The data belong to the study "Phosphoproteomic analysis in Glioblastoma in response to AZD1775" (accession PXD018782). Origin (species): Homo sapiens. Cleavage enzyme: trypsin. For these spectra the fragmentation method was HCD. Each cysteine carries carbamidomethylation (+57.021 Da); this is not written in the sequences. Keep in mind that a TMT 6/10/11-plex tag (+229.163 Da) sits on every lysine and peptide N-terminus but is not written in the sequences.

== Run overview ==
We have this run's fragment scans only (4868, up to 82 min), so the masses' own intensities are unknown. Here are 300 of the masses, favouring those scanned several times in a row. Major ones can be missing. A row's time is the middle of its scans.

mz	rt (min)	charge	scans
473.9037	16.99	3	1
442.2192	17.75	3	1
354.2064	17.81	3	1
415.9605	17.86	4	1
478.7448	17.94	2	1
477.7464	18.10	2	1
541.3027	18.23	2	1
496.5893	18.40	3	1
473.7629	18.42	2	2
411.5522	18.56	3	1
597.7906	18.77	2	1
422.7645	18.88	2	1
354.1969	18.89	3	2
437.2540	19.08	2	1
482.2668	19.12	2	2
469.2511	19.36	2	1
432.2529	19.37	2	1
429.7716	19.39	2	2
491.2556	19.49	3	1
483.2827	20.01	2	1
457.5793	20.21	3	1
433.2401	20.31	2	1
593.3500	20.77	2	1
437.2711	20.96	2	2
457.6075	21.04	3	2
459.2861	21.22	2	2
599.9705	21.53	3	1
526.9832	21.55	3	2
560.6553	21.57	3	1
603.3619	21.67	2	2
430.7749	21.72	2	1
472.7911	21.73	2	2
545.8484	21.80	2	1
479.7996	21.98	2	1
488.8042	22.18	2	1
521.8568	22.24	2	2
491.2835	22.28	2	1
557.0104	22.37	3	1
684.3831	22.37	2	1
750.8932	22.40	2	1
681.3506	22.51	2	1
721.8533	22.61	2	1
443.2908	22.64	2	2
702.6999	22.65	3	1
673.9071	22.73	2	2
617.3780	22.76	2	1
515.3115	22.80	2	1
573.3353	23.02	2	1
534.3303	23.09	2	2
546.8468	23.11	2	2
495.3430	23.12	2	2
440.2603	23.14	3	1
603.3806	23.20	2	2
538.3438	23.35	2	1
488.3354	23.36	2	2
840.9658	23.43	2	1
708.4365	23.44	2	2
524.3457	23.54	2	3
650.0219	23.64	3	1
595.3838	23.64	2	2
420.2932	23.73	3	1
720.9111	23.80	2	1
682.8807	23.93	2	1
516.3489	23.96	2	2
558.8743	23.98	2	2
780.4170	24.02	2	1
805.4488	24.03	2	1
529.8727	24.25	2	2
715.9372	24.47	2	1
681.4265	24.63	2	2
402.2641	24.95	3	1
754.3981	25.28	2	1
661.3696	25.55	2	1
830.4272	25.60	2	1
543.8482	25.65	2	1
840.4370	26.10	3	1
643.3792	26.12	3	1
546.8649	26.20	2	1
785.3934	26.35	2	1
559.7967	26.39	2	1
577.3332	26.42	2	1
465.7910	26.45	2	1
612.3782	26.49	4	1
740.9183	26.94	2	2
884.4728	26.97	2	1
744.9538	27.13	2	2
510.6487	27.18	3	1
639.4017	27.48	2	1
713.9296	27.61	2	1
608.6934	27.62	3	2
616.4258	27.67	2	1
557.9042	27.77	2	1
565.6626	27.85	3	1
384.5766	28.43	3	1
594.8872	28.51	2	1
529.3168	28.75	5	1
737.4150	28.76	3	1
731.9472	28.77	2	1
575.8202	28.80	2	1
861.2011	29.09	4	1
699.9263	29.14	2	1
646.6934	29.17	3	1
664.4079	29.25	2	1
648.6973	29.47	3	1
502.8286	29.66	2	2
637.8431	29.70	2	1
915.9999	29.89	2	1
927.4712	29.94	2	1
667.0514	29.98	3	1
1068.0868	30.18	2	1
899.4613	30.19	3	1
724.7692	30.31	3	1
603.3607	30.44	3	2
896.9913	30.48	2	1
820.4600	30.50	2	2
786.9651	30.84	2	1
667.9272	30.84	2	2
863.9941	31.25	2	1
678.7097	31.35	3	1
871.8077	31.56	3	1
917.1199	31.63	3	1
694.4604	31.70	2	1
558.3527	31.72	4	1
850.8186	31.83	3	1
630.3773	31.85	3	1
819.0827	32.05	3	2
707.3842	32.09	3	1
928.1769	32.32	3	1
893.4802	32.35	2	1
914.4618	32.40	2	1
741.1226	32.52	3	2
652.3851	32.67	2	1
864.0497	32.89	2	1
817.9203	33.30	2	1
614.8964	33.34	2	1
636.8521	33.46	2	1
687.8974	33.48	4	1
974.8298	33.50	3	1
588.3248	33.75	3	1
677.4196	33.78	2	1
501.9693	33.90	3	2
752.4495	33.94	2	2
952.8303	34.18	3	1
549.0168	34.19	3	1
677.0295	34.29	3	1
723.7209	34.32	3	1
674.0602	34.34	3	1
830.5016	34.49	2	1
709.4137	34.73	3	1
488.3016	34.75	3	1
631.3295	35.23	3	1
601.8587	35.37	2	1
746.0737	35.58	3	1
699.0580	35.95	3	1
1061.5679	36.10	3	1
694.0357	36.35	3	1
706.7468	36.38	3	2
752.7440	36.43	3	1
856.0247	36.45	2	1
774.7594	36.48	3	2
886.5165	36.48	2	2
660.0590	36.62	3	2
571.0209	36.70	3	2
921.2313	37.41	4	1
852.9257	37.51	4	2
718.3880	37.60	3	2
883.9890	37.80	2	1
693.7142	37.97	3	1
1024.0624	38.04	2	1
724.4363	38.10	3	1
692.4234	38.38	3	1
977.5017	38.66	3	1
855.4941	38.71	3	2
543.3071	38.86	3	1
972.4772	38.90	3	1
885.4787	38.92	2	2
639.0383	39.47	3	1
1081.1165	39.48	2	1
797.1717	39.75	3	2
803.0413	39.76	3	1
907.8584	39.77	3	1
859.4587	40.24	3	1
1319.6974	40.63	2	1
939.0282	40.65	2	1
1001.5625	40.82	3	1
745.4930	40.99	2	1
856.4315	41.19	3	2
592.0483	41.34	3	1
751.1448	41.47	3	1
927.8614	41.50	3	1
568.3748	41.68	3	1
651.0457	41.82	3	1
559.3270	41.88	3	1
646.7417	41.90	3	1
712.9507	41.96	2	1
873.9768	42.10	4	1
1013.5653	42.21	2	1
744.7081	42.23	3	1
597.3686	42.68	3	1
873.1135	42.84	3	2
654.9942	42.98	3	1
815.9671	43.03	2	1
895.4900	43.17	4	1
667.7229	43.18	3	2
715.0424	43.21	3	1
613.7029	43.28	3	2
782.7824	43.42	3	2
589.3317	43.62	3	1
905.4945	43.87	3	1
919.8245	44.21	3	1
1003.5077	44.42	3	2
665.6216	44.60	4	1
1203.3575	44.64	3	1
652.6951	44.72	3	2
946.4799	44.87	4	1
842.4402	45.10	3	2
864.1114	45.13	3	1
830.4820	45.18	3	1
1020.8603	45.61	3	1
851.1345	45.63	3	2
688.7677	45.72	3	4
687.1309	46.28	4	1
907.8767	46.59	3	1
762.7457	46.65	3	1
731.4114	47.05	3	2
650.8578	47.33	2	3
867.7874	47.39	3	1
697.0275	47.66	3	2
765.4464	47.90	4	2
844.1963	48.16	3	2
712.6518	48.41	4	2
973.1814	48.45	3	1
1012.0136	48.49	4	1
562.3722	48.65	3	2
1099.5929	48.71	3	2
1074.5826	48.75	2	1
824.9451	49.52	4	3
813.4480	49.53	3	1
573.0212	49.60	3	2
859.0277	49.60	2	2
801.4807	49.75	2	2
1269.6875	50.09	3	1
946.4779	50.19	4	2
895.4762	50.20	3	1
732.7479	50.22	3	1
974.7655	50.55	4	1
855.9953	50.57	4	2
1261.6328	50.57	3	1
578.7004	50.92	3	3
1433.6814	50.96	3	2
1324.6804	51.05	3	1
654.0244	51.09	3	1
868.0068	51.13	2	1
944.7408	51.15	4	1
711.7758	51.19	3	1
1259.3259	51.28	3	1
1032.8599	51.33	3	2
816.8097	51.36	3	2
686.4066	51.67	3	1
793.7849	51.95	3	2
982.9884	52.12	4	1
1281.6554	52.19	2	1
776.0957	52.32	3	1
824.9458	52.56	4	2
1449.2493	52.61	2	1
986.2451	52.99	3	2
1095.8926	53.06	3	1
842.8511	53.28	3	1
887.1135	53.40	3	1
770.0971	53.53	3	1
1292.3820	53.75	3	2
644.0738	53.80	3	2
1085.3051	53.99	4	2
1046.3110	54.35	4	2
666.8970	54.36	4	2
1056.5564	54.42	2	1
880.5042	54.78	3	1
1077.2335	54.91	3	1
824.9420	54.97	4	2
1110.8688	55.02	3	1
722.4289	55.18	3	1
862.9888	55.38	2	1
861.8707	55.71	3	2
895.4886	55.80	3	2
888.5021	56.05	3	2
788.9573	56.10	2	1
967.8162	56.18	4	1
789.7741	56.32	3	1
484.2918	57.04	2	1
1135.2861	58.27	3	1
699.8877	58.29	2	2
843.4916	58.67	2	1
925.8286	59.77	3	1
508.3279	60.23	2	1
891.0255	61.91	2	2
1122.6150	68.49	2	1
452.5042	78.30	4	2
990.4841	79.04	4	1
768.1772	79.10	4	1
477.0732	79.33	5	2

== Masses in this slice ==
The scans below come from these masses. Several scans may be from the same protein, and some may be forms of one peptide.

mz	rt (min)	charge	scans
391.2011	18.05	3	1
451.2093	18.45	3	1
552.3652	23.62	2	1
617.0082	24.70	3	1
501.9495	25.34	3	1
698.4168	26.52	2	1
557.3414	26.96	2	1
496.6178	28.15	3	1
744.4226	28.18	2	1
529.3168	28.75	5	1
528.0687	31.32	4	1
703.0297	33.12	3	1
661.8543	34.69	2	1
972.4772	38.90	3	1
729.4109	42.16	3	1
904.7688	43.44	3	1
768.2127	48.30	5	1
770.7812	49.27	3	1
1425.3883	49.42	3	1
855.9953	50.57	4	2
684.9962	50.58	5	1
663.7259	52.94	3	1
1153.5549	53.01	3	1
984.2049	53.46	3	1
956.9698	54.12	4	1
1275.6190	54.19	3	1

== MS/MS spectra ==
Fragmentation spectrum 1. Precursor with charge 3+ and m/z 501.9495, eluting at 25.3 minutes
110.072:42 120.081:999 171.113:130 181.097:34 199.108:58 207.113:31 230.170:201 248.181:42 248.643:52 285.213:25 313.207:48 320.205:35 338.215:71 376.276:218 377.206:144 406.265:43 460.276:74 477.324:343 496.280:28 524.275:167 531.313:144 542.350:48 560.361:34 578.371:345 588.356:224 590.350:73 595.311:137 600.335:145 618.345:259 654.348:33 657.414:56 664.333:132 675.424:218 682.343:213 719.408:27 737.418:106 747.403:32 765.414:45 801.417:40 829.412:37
First choice: M[Oxidation]FASWLFK (fairly high)
Protein: Ral GTPase-activating protein subunit alpha-2 (RALGAPA2, Q2PPJ7)
Peak annotations:
110.072 42 ?
120.081 999 F immonium
171.113 130 ?
181.097 34 ?
199.108 58 ?
207.113 31 ?
230.170 201 cleaved tag
248.181 42 ?
248.643 52 ?
285.213 25 ?
313.207 48 ?
320.205 35 ?
338.215 71 ?
376.276 218 y1
377.206 144 b1
406.265 43 ?
460.276 74 b2-CH4SO
477.324 343 ?
496.280 28 precursor-NH3+++
524.275 167 b2
531.313 144 b3-CH4SO
542.350 48 ?
560.361 34 ?
578.371 345 ?
588.356 224 ?
590.350 73 ?
595.311 137 b3
600.335 145 ?
618.345 259 b4-CH4SO
654.348 33 a4
657.414 56 ?
664.333 132 b4-H2O
675.424 218 ?
682.343 213 b4
719.408 27 ?
737.418 106 ?
747.403 32 ?
765.414 45 ?
801.417 40 ?
829.412 37 ?

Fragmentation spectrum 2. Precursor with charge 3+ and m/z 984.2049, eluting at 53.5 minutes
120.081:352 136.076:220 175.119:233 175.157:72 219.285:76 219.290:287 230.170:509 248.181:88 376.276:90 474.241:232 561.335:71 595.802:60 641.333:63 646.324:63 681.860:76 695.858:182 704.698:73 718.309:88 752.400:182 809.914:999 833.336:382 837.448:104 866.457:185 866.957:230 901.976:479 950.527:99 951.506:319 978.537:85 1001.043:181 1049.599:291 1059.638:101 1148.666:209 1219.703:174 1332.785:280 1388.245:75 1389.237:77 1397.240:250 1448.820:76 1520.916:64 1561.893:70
First choice: EDEDDKTVLDLAVVLFETATLR (high)
Protein: Endoplasmin (HSP90B1, P14625)
Peak annotations:
120.081 352 F immonium
136.076 220 ?
175.119 233 y1
175.157 72 ?
219.285 76 ?
219.290 287 ?
230.170 509 cleaved tag
248.181 88 ?
376.276 90 ?
474.241 232 b2
561.335 71 y5
595.802 60 b6++
641.333 63 ?
646.324 63 b7++
681.860 76 ?
695.858 182 b8++
704.698 73 ?
718.309 88 b4
752.400 182 b9++
809.914 999 b10++
833.336 382 b5
837.448 104 y7
866.457 185 b11++
866.957 230 b11++ 13C
901.976 479 b12++
950.527 99 y8
951.506 319 b13++
978.537 85 precursor-NH3+++
1001.043 181 b14++
1049.599 291 y9
1059.638 101 y17++
1148.666 209 y10
1219.703 174 y11
1332.785 280 y12
1388.245 75 ?
1389.237 77 ?
1397.240 250 ?
1448.820 76 ?
1520.916 64 ?
1561.893 70 ?

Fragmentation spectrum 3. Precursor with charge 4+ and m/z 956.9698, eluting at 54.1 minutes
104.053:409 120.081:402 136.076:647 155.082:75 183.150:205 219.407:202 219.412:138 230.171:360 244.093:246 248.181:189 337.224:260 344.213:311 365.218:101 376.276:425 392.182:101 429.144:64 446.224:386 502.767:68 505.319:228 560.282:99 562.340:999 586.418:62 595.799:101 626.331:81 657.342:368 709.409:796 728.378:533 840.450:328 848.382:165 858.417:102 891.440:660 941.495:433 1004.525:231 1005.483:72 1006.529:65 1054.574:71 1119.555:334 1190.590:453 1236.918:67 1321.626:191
First choice: NPTDAYLDAMMNEAPGPINFTMFLTMFGEK (high)
Protein: Myosin regulatory light chain 12B (MYL12B, O14950)
Peak annotations:
104.053 409 M immonium
120.081 402 F immonium
136.076 647 Y immonium
155.082 75 internal-PG
183.150 205 ?
219.407 202 ?
219.412 138 ?
230.171 360 cleaved tag
244.093 246 internal-NE
248.181 189 ?
337.224 260 ?
344.213 311 b1
365.218 101 internal-PGPI
376.276 425 y1
392.182 101 internal-YLD
429.144 64 ?
446.224 386 ?
502.767 68 ?
505.319 228 y2
560.282 99 ?
562.340 999 y3
586.418 62 ?
595.799 101 ?
626.331 81 internal-PGPINF
657.342 368 b4
709.409 796 y4
728.378 533 b5
840.450 328 y5
848.382 165 ?
858.417 102 ?
891.440 660 b6
941.495 433 y6
1004.525 231 b7
1005.483 72 ?
1006.529 65 ?
1054.574 71 y7
1119.555 334 b8
1190.590 453 b9
1236.918 67 ?
1321.626 191 b10

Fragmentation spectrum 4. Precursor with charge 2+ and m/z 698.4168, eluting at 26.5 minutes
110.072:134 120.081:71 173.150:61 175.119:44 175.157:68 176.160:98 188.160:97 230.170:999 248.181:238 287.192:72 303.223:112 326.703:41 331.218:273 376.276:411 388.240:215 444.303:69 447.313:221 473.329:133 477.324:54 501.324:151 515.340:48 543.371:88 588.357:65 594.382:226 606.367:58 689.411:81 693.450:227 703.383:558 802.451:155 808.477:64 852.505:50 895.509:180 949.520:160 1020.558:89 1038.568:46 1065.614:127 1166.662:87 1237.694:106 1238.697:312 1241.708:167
First choice: TGISDVFAK (high)
Protein: Nucleolin (NCL, P19338)
Peak annotations:
110.072 134 ?
120.081 71 F immonium
173.150 61 ?
175.119 44 ?
175.157 68 ?
176.160 98 ?
188.160 97 ?
230.170 999 cleaved tag
248.181 238 ?
287.192 72 ?
303.223 112 a1
326.703 41 ?
331.218 273 b1
376.276 411 y1
388.240 215 b2
444.303 69 ?
447.313 221 y2
473.329 133 a3
477.324 54 ?
501.324 151 b3
515.340 48 ?
543.371 88 ?
588.357 65 b4
594.382 226 y3
606.367 58 ?
689.411 81 precursor-H2O++
693.450 227 y4
703.383 558 b5
802.451 155 b6
808.477 64 y5
852.505 50 ?
895.509 180 y6
949.520 160 b7
1020.558 89 b8
1038.568 46 ?
1065.614 127 y8
1166.662 87 ?
1237.694 106 ?
1238.697 312 ?
1241.708 167 ?

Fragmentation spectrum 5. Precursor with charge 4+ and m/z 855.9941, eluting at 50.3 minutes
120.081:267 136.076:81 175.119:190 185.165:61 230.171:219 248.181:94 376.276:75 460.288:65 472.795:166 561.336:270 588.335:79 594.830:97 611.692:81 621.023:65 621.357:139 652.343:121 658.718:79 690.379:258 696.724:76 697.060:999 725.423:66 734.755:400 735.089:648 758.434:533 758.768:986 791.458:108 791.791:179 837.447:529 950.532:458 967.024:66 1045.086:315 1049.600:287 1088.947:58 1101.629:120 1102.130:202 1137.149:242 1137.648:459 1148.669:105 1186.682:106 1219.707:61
Against scan 2, this peptide measures about 470.35 Da heavier. The peaks in common include that scan's y1, y5, y7, y8, y9, y10 and y11. Moved by the same mass, divided by the ion's charge: scan 2's b10++ to 1045.086 (b12++ here), b11++ to 1101.629 (b13++ here), b12++ to 1137.149 (b14++ here), b13++ to 1186.682 (b15++ here).
First choice: IKEDEDDKTVLDLAVVLFETATLR (high)
Protein: Endoplasmin (HSP90B1, P14625)
Peak annotations:
120.081 267 F immonium
136.076 81 ?
175.119 190 y1
185.165 61 ?
230.171 219 cleaved tag
248.181 94 ?
376.276 75 ?
460.288 65 y4
472.795 166 b4++
561.336 270 y5
588.335 79 ?
594.830 97 b6++
611.692 81 ?
621.023 65 b10+++
621.357 139 b10+++ 13C
652.343 121 b7++
658.718 79 b11+++
690.379 258 y6
696.724 76 ?
697.060 999 b12+++
725.423 66 ?
734.755 400 b13+++
735.089 648 b13+++ 13C
758.434 533 b14+++
758.768 986 b14+++ 13C
791.458 108 b15+++
791.791 179 b15+++ 13C
837.447 529 y7
950.532 458 y8
967.024 66 ?
1045.086 315 b12++
1049.600 287 y9
1088.947 58 ?
1101.629 120 b13++
1102.130 202 b13++ 13C
1137.149 242 b14++
1137.648 459 b14++ 13C
1148.669 105 y10
1186.682 106 b15++
1219.707 61 y11

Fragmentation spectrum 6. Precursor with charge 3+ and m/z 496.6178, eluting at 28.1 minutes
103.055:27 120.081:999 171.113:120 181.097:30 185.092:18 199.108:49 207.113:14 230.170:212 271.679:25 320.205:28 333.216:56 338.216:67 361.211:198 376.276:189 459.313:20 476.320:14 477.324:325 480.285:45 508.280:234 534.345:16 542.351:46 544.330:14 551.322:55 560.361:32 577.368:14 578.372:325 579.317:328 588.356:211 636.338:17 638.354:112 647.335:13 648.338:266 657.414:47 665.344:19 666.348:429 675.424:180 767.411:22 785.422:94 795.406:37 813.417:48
Compared with scan 1, this peptide measures about 16.00 Da lighter. Recurring here: that scan's y1. Moved by the same mass: scan 1's b1 to 361.211, b2 to 508.280, b3 to 579.317, b4 to 666.348.
First choice: MFASWLFK (fairly high)
Protein: Ral GTPase-activating protein subunit alpha-2 (RALGAPA2, Q2PPJ7)
Peak annotations:
103.055 27 ?
120.081 999 F immonium
171.113 120 ?
181.097 30 ?
185.092 18 ?
199.108 49 ?
207.113 14 ?
230.170 212 cleaved tag
271.679 25 ?
320.205 28 ?
333.216 56 a1
338.216 67 ?
361.211 198 b1
376.276 189 y1
459.313 20 ?
476.320 14 ?
477.324 325 ?
480.285 45 a2
508.280 234 b2
534.345 16 ?
542.351 46 ?
544.330 14 ?
551.322 55 a3
560.361 32 ?
577.368 14 ?
578.372 325 ?
579.317 328 b3
588.356 211 ?
636.338 17 ?
638.354 112 a4
647.335 13 ?
648.338 266 b4-H2O
657.414 47 ?
665.344 19 ?
666.348 429 b4
675.424 180 ?
767.411 22 ?
785.422 94 ?
795.406 37 ?
813.417 48 ?

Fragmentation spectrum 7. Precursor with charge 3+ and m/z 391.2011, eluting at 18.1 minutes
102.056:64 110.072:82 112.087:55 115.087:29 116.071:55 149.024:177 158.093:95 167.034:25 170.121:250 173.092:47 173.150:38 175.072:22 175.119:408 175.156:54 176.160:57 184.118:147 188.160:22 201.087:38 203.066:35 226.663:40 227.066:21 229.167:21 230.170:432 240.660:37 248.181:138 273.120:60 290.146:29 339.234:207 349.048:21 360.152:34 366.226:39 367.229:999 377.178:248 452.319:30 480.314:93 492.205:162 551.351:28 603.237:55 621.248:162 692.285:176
First choice: HIAEDSDR (high)
Protein: Tropomyosin beta chain (TPM2, P07951)
Peak annotations:
102.056 64 E immonium
110.072 82 H immonium
112.087 55 R-NH3 immonium
115.087 29 ?
116.071 55 ?
149.024 177 ?
158.093 95 y1-NH3
167.034 25 ?
170.121 250 ?
173.092 47 internal-AE-CO
173.150 38 ?
175.072 22 internal-DS-CO
175.119 408 y1
175.156 54 ?
176.160 57 ?
184.118 147 b1++
188.160 22 ?
201.087 38 internal-AE
203.066 35 internal-DS
226.663 40 ?
227.066 21 ?
229.167 21 ?
230.170 432 cleaved tag
240.660 37 b2++
248.181 138 ?
273.120 60 y2-NH3
290.146 29 y2
339.234 207 a1
349.048 21 ?
360.152 34 y3-NH3
366.226 39 ?
367.229 999 b1
377.178 248 y3
452.319 30 a2
480.314 93 b2
492.205 162 y4
551.351 28 b3
603.237 55 y5-H2O
621.248 162 y5
692.285 176 y6

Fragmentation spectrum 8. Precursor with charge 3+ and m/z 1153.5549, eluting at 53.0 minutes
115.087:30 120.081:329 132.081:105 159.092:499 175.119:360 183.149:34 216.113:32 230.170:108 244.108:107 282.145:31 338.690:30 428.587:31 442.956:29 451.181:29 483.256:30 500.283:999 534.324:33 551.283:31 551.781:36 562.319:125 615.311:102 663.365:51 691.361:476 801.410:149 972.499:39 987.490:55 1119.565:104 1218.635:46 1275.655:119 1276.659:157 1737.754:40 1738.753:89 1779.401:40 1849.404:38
First choice: QGFEPPSFVGWFLGWDDNYWSVDPLDR (fairly high)
Protein: Gelsolin (GSN, Q3SX14, Bos taurus), a common contaminant
Peak annotations:
115.087 30 ?
120.081 329 F immonium
132.081 105 ?
159.092 499 W immonium
175.119 360 y1
183.149 34 ?
216.113 32 internal-GW-CO
230.170 108 cleaved tag
244.108 107 internal-GW
282.145 31 internal-PPS
338.690 30 ?
428.587 31 ?
442.956 29 ?
451.181 29 ?
483.256 30 y4-NH3
500.283 999 y4
534.324 33 a3
551.283 31 ?
551.781 36 ?
562.319 125 b3
615.311 102 y5
663.365 51 a4
691.361 476 b4
801.410 149 y7
972.499 39 b7
987.490 55 y8
1119.565 104 b8
1218.635 46 b9
1275.655 119 b10
1276.659 157 b10 13C
1737.754 40 y14
1738.753 89 ?
1779.401 40 ?
1849.404 38 ?

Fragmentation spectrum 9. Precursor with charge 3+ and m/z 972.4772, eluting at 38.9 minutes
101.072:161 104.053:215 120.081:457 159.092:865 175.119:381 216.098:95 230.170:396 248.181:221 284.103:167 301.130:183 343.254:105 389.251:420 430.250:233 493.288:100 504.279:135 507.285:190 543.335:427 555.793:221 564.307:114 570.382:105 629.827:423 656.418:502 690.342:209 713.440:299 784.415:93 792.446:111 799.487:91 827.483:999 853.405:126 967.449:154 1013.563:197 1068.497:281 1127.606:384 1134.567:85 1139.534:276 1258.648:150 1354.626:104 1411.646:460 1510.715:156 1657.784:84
First choice: AEILGNWNMFVGSQATNYGEDLTR (high)
Protein: Reticulocalbin-3 (RCN3, Q96D15)
Peak annotations:
101.072 161 Q immonium
104.053 215 M immonium
120.081 457 F immonium
159.092 865 W immonium
175.119 381 y1
216.098 95 internal-SQ
230.170 396 cleaved tag
248.181 221 ?
284.103 167 ?
301.130 183 internal-NW
343.254 105 ?
389.251 420 y3
430.250 233 b2
493.288 100 ?
504.279 135 y4
507.285 190 ?
543.335 427 b3
555.793 221 ?
564.307 114 ?
570.382 105 ?
629.827 423 ?
656.418 502 b4
690.342 209 y6
713.440 299 b5
784.415 93 ?
792.446 111 ?
799.487 91 a6
827.483 999 b6
853.405 126 y7
967.449 154 y8
1013.563 197 b7
1068.497 281 y9
1127.606 384 b8
1134.567 85 ?
1139.534 276 y10
1258.648 150 b9
1354.626 104 y12
1411.646 460 y13
1510.715 156 y14
1657.784 84 y15

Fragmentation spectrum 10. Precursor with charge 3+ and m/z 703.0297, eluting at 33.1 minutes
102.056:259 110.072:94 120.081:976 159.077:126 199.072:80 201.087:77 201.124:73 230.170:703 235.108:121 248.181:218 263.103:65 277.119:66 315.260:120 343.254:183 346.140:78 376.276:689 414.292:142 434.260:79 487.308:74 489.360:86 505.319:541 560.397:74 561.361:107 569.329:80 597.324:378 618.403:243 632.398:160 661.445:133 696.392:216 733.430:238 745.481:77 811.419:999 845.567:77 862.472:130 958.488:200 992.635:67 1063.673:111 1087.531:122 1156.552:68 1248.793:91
First choice: FGYVDFESAEDLEK (high)
Protein: Nucleolin (NCL, P19338)
Peak annotations:
102.056 259 E immonium
110.072 94 ?
120.081 976 F immonium
159.077 126 internal-SA
199.072 80 ?
201.087 77 internal-AE
201.124 73 ?
230.170 703 cleaved tag
235.108 121 internal-DF-CO
248.181 218 ?
263.103 65 internal-DF
277.119 66 internal-FE
315.260 120 ?
343.254 183 ?
346.140 78 ?
376.276 689 y1
414.292 142 ?
434.260 79 b2
487.308 74 y2-H2O
489.360 86 ?
505.319 541 y2
560.397 74 ?
561.361 107 ?
569.329 80 a3
597.324 378 b3
618.403 243 y3
632.398 160 ?
661.445 133 ?
696.392 216 b4
733.430 238 y4
745.481 77 ?
811.419 999 b5
845.567 77 ?
862.472 130 y5
958.488 200 b6
992.635 67 ?
1063.673 111 ?
1087.531 122 b7
1156.552 68 b8-H2O
1248.793 91 ?
Likely interfering peptide: IAFAITAIK, 2+, precursor 703.46. Ions: 414.292 b2 | 489.360 y2 | 560.397 y3 | 561.361 b3 | 632.398 b4 | 661.445 y4 | 745.481 b5 | 845.567 y6 | 992.635 y7 | 1063.673 y8

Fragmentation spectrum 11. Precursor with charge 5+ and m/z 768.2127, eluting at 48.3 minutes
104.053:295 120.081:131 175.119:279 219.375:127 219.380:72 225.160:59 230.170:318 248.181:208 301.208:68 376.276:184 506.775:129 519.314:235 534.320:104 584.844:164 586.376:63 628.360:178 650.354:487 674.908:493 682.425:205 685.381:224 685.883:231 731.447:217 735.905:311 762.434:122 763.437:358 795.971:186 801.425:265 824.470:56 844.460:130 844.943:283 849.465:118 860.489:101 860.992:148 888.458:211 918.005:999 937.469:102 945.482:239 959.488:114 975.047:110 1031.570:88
First choice: AFAMIIDKLEEDINSSMTNSTAASRPPVTLR (high)
Protein: Poly(rC)-binding protein 1 (PCBP1, Q15365)
Peak annotations:
104.053 295 M immonium
120.081 131 F immonium
175.119 279 y1
219.375 127 ?
219.380 72 ?
225.160 59 ?
230.170 318 cleaved tag
248.181 208 ?
301.208 68 b1
376.276 184 ?
506.775 129 ?
519.314 235 b3
534.320 104 y10++
584.844 164 y11++
586.376 63 internal-IDK
628.360 178 y12++
650.354 487 b4
674.908 493 b8++
682.425 205 y6
685.381 224 y13++
685.883 231 y13++ 13C
731.447 217 b9++
735.905 311 y14++
762.434 122 ?
763.437 358 b5
795.971 186 b10++
801.425 265 y15++
824.470 56 ?
844.460 130 ?
844.943 283 y16++
849.465 118 ?
860.489 101 b11++
860.992 148 b11++ 13C
888.458 211 y17++
918.005 999 b12++
937.469 102 ?
945.482 239 y18++
959.488 114 ?
975.047 110 ?
1031.570 88 b14++

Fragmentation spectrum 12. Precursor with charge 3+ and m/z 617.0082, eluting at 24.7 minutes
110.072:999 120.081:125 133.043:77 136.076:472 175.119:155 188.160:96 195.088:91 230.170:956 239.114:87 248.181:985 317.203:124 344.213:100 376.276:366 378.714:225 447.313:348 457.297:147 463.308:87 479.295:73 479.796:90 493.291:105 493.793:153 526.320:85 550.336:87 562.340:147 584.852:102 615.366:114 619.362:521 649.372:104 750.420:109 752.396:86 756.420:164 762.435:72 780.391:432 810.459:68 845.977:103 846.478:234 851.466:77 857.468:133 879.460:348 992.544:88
First choice: NICYVITHGDAK (high)
Protein: Myosin regulatory light chain 11 (MYL11, Q96A32)
Peak annotations:
110.072 999 H immonium
120.081 125 ?
133.043 77 C(cam) immonium
136.076 472 Y immonium
175.119 155 ?
188.160 96 ?
195.088 91 internal-HG
230.170 956 cleaved tag
239.114 87 internal-TH
248.181 985 ?
317.203 124 ?
344.213 100 b1
376.276 366 y1
378.714 225 y5++
447.313 348 y2
457.297 147 b2
463.308 87 ?
479.295 73 ?
479.796 90 ?
493.291 105 ?
493.793 153 ?
526.320 85 ?
550.336 87 ?
562.340 147 y3
584.852 102 ?
615.366 114 ?
619.362 521 y4
649.372 104 ?
750.420 109 ?
752.396 86 a4
756.420 164 y5
762.435 72 ?
780.391 432 b4
810.459 68 ?
845.977 103 ?
846.478 234 ?
851.466 77 a5
857.468 133 y6
879.460 348 b5
992.544 88 b6

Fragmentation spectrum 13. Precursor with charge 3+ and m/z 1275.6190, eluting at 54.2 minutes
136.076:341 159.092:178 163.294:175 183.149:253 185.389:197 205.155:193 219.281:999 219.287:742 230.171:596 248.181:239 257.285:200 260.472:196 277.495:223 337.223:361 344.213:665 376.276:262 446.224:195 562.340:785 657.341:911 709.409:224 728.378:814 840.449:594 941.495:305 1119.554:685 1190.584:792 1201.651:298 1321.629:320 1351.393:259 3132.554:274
The same neutral mass as scan 3, at another charge and at about the same time. Recurring here: that scan's b8, b9, b10, y1, y3, y4, y5 and y6.
First choice: NPTDAYLDAMMNEAPGPINFTMFLTMFGEK (fairly high)
Protein: Myosin regulatory light chain 12B (MYL12B, O14950)
Peak annotations:
136.076 341 Y immonium
159.092 178 ?
163.294 175 ?
183.149 253 ?
185.389 197 ?
205.155 193 ?
219.281 999 ?
219.287 742 ?
230.171 596 cleaved tag
248.181 239 ?
257.285 200 ?
260.472 196 ?
277.495 223 ?
337.223 361 ?
344.213 665 b1
376.276 262 y1
446.224 195 ?
562.340 785 y3
657.341 911 b4
709.409 224 y4
728.378 814 b5
840.449 594 y5
941.495 305 y6
1119.554 685 b8
1190.584 792 b9
1201.651 298 y8
1321.629 320 b10
1351.393 259 ?
3132.554 274 ?

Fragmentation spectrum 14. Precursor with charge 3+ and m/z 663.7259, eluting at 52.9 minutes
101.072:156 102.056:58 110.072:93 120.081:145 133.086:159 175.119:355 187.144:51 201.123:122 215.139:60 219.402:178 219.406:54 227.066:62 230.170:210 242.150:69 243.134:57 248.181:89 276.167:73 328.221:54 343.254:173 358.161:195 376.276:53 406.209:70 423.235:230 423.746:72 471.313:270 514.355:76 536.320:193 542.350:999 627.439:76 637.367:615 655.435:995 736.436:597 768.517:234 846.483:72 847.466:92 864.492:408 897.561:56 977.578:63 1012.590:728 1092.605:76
First choice: LQAILEDIQVTLFTR (high)
Protein: Bifunctional glutamate/proline--tRNA ligase (EPRS1, P07814)
Peak annotations:
101.072 156 Q immonium
102.056 58 E immonium
110.072 93 ?
120.081 145 F immonium
133.086 159 ?
175.119 355 y1
187.144 51 internal-TL-CO
201.123 122 internal-VT
215.139 60 internal-TL
219.402 178 ?
219.406 54 ?
227.066 62 ?
230.170 210 cleaved tag
242.150 69 internal-IQ
243.134 57 internal-LE
248.181 89 ?
276.167 73 y2
328.221 54 ?
343.254 173 b1
358.161 195 internal-LED
376.276 53 ?
406.209 70 y3-NH3
423.235 230 y3
423.746 72 y7-H2O++
471.313 270 b2
514.355 76 a3
536.320 193 y4
542.350 999 b3
627.439 76 a4
637.367 615 y5
655.435 995 b4
736.436 597 y6
768.517 234 b5
846.483 72 y7-H2O
847.466 92 y7-NH3
864.492 408 y7
897.561 56 b6
977.578 63 y8
1012.590 728 b7
1092.605 76 y9

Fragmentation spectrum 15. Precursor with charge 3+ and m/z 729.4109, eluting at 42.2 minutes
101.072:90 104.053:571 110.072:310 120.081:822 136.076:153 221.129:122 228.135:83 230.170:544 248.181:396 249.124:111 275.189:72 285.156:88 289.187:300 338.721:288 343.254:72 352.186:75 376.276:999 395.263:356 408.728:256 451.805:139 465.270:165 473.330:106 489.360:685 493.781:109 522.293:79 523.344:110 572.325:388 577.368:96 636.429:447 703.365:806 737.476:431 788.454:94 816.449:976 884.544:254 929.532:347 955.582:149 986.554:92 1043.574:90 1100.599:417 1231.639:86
First choice: VNEMIIGGGMAFTFLK (high)
Protein: Phosphoglycerate kinase 1 (PGK1, P00558)
Peak annotations:
101.072 90 ?
104.053 571 M immonium
110.072 310 ?
120.081 822 F immonium
136.076 153 ?
221.129 122 internal-FT-CO
228.135 83 internal-IGG
230.170 544 cleaved tag
248.181 396 ?
249.124 111 internal-FT
275.189 72 ?
285.156 88 internal-IGGG
289.187 300 ?
338.721 288 ?
343.254 72 ?
352.186 75 ?
376.276 999 y1
395.263 356 ?
408.728 256 ?
451.805 139 ?
465.270 165 ?
473.330 106 ?
489.360 685 y2
493.781 109 ?
522.293 79 ?
523.344 110 ?
572.325 388 b3
577.368 96 ?
636.429 447 y3
703.365 806 b4
737.476 431 y4
788.454 94 a5
816.449 976 b5
884.544 254 y5
929.532 347 b6
955.582 149 y6
986.554 92 b7
1043.574 90 b8
1100.599 417 b9
1231.639 86 b10

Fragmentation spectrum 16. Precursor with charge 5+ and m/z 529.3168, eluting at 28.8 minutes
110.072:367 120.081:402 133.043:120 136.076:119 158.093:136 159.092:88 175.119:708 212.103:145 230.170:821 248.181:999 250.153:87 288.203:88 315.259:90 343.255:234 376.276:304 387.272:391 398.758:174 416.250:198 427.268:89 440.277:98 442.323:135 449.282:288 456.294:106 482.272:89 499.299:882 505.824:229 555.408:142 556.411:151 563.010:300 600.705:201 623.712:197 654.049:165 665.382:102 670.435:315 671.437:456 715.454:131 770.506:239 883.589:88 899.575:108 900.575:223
First choice: LLQAVENGDAEKVASLLGK (low)
Protein: Ankycorbin (RAI14, Q9P0K7), if the peptide is right
Peak annotations:
110.072 367 ?
120.081 402 ?
133.043 120 ?
136.076 119 ?
158.093 136 ?
159.092 88 ?
175.119 708 ?
212.103 145 ?
230.170 821 cleaved tag
248.181 999 ?
250.153 87 ?
288.203 88 ?
315.259 90 a1
343.255 234 b1
376.276 304 y1
387.272 391 ?
398.758 174 ?
416.250 198 ?
427.268 89 ?
440.277 98 ?
442.323 135 ?
449.282 288 ?
456.294 106 ?
482.272 89 ?
499.299 882 ?
505.824 229 ?
555.408 142 ?
556.411 151 a3
563.010 300 ?
600.705 201 ?
623.712 197 ?
654.049 165 ?
665.382 102 ?
670.435 315 ?
671.437 456 ?
715.454 131 ?
770.506 239 ?
883.589 88 ?
899.575 108 y7-NH3
900.575 223 ?

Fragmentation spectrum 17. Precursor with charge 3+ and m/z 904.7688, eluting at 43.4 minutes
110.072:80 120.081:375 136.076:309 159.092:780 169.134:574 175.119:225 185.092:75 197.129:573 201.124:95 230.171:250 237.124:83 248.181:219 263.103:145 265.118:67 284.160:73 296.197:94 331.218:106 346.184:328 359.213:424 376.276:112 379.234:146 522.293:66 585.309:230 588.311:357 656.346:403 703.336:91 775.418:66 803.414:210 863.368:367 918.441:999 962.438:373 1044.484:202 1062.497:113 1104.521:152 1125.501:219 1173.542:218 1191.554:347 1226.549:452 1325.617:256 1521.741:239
First choice: EPEAFDWSPVVTYVCDLEGNR (high)
Protein: Nicotinamide N-methyltransferase (NNMT, P40261)
Peak annotations:
110.072 80 ?
120.081 375 F immonium
136.076 309 Y immonium
159.092 780 W immonium
169.134 574 internal-PV-CO
175.119 225 y1
185.092 75 internal-SP
197.129 573 internal-PV
201.124 95 internal-VT
230.171 250 cleaved tag
237.124 83 internal-TY-CO
248.181 219 ?
263.103 145 internal-FD
265.118 67 internal-TY
284.160 73 internal-SPV
296.197 94 internal-PVV
331.218 106 a1
346.184 328 y3
359.213 424 b1
376.276 112 ?
379.234 146 ?
522.293 66 ?
585.309 230 b3
588.311 357 y5
656.346 403 b4
703.336 91 y6
775.418 66 a5
803.414 210 b5
863.368 367 y7
918.441 999 b6
962.438 373 y8
1044.484 202 ?
1062.497 113 ?
1104.521 152 b7
1125.501 219 y9
1173.542 218 b8-H2O
1191.554 347 b8
1226.549 452 y10
1325.617 256 y11
1521.741 239 y13

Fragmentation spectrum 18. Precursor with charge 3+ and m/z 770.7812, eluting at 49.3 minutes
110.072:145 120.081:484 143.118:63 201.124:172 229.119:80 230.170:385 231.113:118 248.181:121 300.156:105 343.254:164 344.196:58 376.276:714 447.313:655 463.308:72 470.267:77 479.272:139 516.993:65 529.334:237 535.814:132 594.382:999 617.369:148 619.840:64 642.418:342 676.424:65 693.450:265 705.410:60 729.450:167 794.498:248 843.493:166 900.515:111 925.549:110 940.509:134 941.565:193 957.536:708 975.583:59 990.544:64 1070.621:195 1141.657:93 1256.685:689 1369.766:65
First choice: LWISNGGLADIFTVFAK (high)
Protein: Very long-chain specific acyl-CoA dehydrogenase, mitochondrial (ACADVL, P49748)
Peak annotations:
110.072 145 ?
120.081 484 F immonium
143.118 63 ?
201.124 172 internal-IS
229.119 80 internal-DI
230.170 385 cleaved tag
231.113 118 ?
248.181 121 ?
300.156 105 internal-LAD
343.254 164 b1
344.196 58 ?
376.276 714 y1
447.313 655 y2
463.308 72 ?
470.267 77 ?
479.272 139 ?
516.993 65 ?
529.334 237 b2
535.814 132 ?
594.382 999 y3
617.369 148 ?
619.840 64 ?
642.418 342 b3
676.424 65 y4-NH3
693.450 265 y4
705.410 60 ?
729.450 167 b4
794.498 248 y5
843.493 166 b5
900.515 111 b6
925.549 110 ?
940.509 134 b7-NH3
941.565 193 y6
957.536 708 b7
975.583 59 ?
990.544 64 ?
1070.621 195 b8
1141.657 93 b9
1256.685 689 b10
1369.766 65 b11

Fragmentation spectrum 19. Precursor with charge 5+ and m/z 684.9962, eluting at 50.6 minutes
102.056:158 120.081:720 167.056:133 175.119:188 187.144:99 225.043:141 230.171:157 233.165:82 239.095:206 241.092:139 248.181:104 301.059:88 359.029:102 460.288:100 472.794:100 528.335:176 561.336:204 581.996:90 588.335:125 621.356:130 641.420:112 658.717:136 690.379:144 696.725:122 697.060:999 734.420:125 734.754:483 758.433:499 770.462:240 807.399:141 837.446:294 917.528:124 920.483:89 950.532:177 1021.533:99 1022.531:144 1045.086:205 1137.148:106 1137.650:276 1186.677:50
The same neutral mass as scan 5, in a different charge state and at about the same time. The peaks in common include scan 5's b14+++, b15++, y1, y4, y5, y6, y7 and y8.
First choice: IKEDEDDKTVLDLAVVLFETATLR (high)
Protein: Endoplasmin (HSP90B1, P14625)
Peak annotations:
102.056 158 E immonium
120.081 720 F immonium
167.056 133 ?
175.119 188 y1
187.144 99 ?
225.043 141 ?
230.171 157 cleaved tag
233.165 82 ?
239.095 206 ?
241.092 139 ?
248.181 104 ?
301.059 88 ?
359.029 102 ?
460.288 100 y4
472.794 100 b4++
528.335 176 ?
561.336 204 y5
581.996 90 ?
588.335 125 ?
621.356 130 ?
641.420 112 ?
658.717 136 b11+++
690.379 144 y6
696.725 122 ?
697.060 999 b12+++
734.420 125 ?
734.754 483 b13+++
758.433 499 b14+++
770.462 240 ?
807.399 141 ?
837.446 294 y7
917.528 124 ?
920.483 89 ?
950.532 177 y8
1021.533 99 ?
1022.531 144 ?
1045.086 205 b12++
1137.148 106 b14++
1137.650 276 b14++ 13C
1186.677 50 b15++

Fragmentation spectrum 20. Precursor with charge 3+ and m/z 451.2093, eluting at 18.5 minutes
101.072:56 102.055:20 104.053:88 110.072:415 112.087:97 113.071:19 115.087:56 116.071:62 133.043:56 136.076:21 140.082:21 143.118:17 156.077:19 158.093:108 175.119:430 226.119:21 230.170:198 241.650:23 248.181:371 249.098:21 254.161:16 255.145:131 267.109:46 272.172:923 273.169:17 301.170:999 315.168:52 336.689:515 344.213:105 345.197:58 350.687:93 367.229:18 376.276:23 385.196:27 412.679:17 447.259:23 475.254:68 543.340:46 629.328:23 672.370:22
First choice: no reliable match

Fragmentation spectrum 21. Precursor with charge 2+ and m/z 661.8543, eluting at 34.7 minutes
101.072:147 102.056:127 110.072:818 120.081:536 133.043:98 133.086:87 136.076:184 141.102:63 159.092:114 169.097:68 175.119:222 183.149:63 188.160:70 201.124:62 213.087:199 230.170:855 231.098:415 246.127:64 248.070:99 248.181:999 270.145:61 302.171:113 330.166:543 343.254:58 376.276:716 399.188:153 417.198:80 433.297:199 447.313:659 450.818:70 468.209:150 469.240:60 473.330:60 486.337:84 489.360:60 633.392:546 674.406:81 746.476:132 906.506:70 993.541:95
First choice: no reliable match

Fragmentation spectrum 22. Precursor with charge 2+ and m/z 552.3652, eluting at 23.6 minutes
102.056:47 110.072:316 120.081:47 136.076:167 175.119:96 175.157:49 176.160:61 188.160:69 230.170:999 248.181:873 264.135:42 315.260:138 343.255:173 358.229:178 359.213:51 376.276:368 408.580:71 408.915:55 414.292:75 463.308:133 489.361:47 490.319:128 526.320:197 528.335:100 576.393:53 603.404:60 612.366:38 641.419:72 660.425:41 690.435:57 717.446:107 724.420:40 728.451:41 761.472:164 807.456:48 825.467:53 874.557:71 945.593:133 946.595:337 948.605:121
First choice: no peptide assigned

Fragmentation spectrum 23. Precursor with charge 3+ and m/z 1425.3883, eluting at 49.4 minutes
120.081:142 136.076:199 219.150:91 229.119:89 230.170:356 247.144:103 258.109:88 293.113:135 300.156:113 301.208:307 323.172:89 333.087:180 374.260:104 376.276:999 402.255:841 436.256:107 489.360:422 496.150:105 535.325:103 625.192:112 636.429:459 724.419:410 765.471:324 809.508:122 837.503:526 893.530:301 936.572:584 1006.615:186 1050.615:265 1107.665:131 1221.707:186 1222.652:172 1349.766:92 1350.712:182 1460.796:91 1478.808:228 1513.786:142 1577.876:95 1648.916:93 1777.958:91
First choice: ATPPQIVNGDQYCGDYELFVEAVEQNTLQEFLK (high)
Protein: SH3 domain-binding glutamic acid-rich-like protein 3 (SH3BGRL3, Q9H299)
Peak annotations:
120.081 142 F immonium
136.076 199 Y immonium
219.150 91 internal-FV-CO
229.119 89 internal-VE
230.170 356 cleaved tag
247.144 103 internal-FV
258.109 88 internal-EQ
293.113 135 internal-YE
300.156 113 internal-VEA
301.208 307 b1
323.172 89 internal-PPQ
333.087 180 internal-CGD
374.260 104 a2
376.276 999 y1
402.255 841 b2
436.256 107 internal-PPQI
489.360 422 y2
496.150 105 internal-YCGD
535.325 103 internal-PPQIV
625.192 112 ?
636.429 459 y3
724.419 410 b5
765.471 324 y4
809.508 122 a6
837.503 526 b6
893.530 301 y5
936.572 584 b7
1006.615 186 y6
1050.615 265 b8
1107.665 131 y7
1221.707 186 y8
1222.652 172 ?
1349.766 92 y9
1350.712 182 b11
1460.796 91 y10-H2O
1478.808 228 y10
1513.786 142 b12
1577.876 95 y11
1648.916 93 y12
1777.958 91 y13

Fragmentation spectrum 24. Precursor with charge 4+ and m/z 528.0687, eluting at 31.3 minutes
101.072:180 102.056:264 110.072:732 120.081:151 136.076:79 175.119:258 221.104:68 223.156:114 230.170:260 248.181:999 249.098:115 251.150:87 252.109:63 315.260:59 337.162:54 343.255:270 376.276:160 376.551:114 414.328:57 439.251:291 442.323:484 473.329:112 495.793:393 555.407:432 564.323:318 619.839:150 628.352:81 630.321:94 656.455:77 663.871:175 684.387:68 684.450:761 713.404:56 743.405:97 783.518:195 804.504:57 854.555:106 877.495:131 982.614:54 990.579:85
First choice: LVELAHQY[Phospho]KLK (low)
Protein: Apolipoprotein B-100 (APOB, P04114), if the peptide is right
Peak annotations:
101.072 180 Q immonium
102.056 264 E immonium
110.072 732 H immonium
120.081 151 ?
136.076 79 Y immonium
175.119 258 ?
221.104 68 ?
223.156 114 ?
230.170 260 cleaved tag
248.181 999 ?
249.098 115 ?
251.150 87 ?
252.109 63 ?
315.260 59 a1
337.162 54 internal-AHQ
343.255 270 b1
376.276 160 y1
376.551 114 ?
414.328 57 a2
439.251 291 ?
442.323 484 b2
473.329 112 ?
495.793 393 ?
555.407 432 ?
564.323 318 ?
619.839 150 ?
628.352 81 ?
630.321 94 ?
656.455 77 a4
663.871 175 ?
684.387 68 ?
684.450 761 b4
713.404 56 y7++
743.405 97 ?
783.518 195 ?
804.504 57 ?
854.555 106 ?
877.495 131 ?
982.614 54 ?
990.579 85 ?

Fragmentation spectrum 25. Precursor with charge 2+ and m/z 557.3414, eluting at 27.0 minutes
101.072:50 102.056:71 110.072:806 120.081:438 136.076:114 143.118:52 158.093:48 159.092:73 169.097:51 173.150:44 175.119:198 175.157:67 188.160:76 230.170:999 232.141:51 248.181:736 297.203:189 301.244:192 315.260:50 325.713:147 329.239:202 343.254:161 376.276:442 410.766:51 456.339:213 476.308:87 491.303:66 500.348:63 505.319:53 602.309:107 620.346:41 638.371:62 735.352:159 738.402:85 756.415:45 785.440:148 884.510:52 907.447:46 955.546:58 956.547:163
First choice: no peptide assigned

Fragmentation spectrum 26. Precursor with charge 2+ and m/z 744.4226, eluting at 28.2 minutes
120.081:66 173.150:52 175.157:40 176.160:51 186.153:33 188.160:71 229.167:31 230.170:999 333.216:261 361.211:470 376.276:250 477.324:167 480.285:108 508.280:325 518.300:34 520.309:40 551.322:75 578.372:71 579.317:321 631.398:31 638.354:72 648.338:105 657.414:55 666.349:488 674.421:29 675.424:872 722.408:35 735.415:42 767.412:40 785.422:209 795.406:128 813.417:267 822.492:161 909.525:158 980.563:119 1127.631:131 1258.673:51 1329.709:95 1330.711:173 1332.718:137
Same neutral mass as scan 6, in a different charge state and at about the same time. Recurring here: scan 6's b1, b2, b3, b4 and y1.
First choice: MFASWLFK (fairly high)
Protein: Ral GTPase-activating protein subunit alpha-2 (RALGAPA2, Q2PPJ7)
Peak annotations:
120.081 66 F immonium
173.150 52 ?
175.157 40 ?
176.160 51 ?
186.153 33 ?
188.160 71 ?
229.167 31 ?
230.170 999 cleaved tag
333.216 261 a1
361.211 470 b1
376.276 250 y1
477.324 167 ?
480.285 108 a2
508.280 325 b2
518.300 34 ?
520.309 40 ?
551.322 75 a3
578.372 71 ?
579.317 321 b3
631.398 31 ?
638.354 72 a4
648.338 105 b4-H2O
657.414 55 ?
666.349 488 b4
674.421 29 ?
675.424 872 ?
722.408 35 ?
735.415 42 ?
767.412 40 ?
785.422 209 ?
795.406 128 ?
813.417 267 ?
822.492 161 ?
909.525 158 ?
980.563 119 ?
1127.631 131 ?
1258.673 51 ?
1329.709 95 ?
1330.711 173 ?
1332.718 137 ?

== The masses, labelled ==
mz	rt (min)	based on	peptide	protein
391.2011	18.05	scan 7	HIAEDSDR	TPM2
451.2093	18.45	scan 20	no label	-
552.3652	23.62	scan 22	no label	-
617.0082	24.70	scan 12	NICYVITHGDAK	MYL11
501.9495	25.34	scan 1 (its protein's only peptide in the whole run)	M[Oxidation]FASWLFK	RALGAPA2 (rests on one peptide)
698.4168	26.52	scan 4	TGISDVFAK	NCL
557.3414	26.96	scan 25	no label	-
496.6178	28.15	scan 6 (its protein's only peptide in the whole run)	MFASWLFK	RALGAPA2 (rests on one peptide)
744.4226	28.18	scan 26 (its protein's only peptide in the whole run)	MFASWLFK	RALGAPA2 (rests on one peptide)
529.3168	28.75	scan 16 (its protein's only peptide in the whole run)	LLQAVENGDAEKVASLLGK (only a guess)	RAI14, if the peptide is right (rests on one peptide)
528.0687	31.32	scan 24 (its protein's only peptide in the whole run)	LVELAHQY[Phospho]KLK (only a guess)	APOB, if the peptide is right (rests on one peptide)
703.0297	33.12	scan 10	FGYVDFESAEDLEK	NCL
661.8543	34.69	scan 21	no label	-
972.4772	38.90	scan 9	AEILGNWNMFVGSQATNYGEDLTR	RCN3
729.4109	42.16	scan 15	VNEMIIGGGMAFTFLK	PGK1
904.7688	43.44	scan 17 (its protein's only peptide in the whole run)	EPEAFDWSPVVTYVCDLEGNR	NNMT (rests on one peptide)
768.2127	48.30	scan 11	AFAMIIDKLEEDINSSMTNSTAASRPPVTLR	PCBP1
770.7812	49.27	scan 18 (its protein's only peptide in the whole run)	LWISNGGLADIFTVFAK	ACADVL (rests on one peptide)
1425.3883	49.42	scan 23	ATPPQIVNGDQYCGDYELFVEAVEQNTLQEFLK	SH3BGRL3
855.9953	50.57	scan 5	IKEDEDDKTVLDLAVVLFETATLR	HSP90B1
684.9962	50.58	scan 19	IKEDEDDKTVLDLAVVLFETATLR	HSP90B1
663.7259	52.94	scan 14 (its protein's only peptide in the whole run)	LQAILEDIQVTLFTR	EPRS1 (rests on one peptide)
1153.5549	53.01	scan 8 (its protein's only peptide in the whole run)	QGFEPPSFVGWFLGWDDNYWSVDPLDR	GSN of Bos taurus, a contaminant (rests on one peptide)
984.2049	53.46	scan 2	EDEDDKTVLDLAVVLFETATLR	HSP90B1
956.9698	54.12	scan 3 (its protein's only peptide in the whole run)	NPTDAYLDAMMNEAPGPINFTMFLTMFGEK	MYL12B (rests on one peptide)
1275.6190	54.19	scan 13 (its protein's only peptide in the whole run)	NPTDAYLDAMMNEAPGPINFTMFLTMFGEK	MYL12B (rests on one peptide)

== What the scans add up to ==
- Scans 2, 5 and 19: 2 peptides of Endoplasmin (HSP90B1, P14625). These scans cover residues 701-724 of its 803 residues.
- Scans 4 and 10: 2 peptides of Nucleolin (NCL, P19338). These scans cover residues 325-333 and 349-362 of its 710 residues.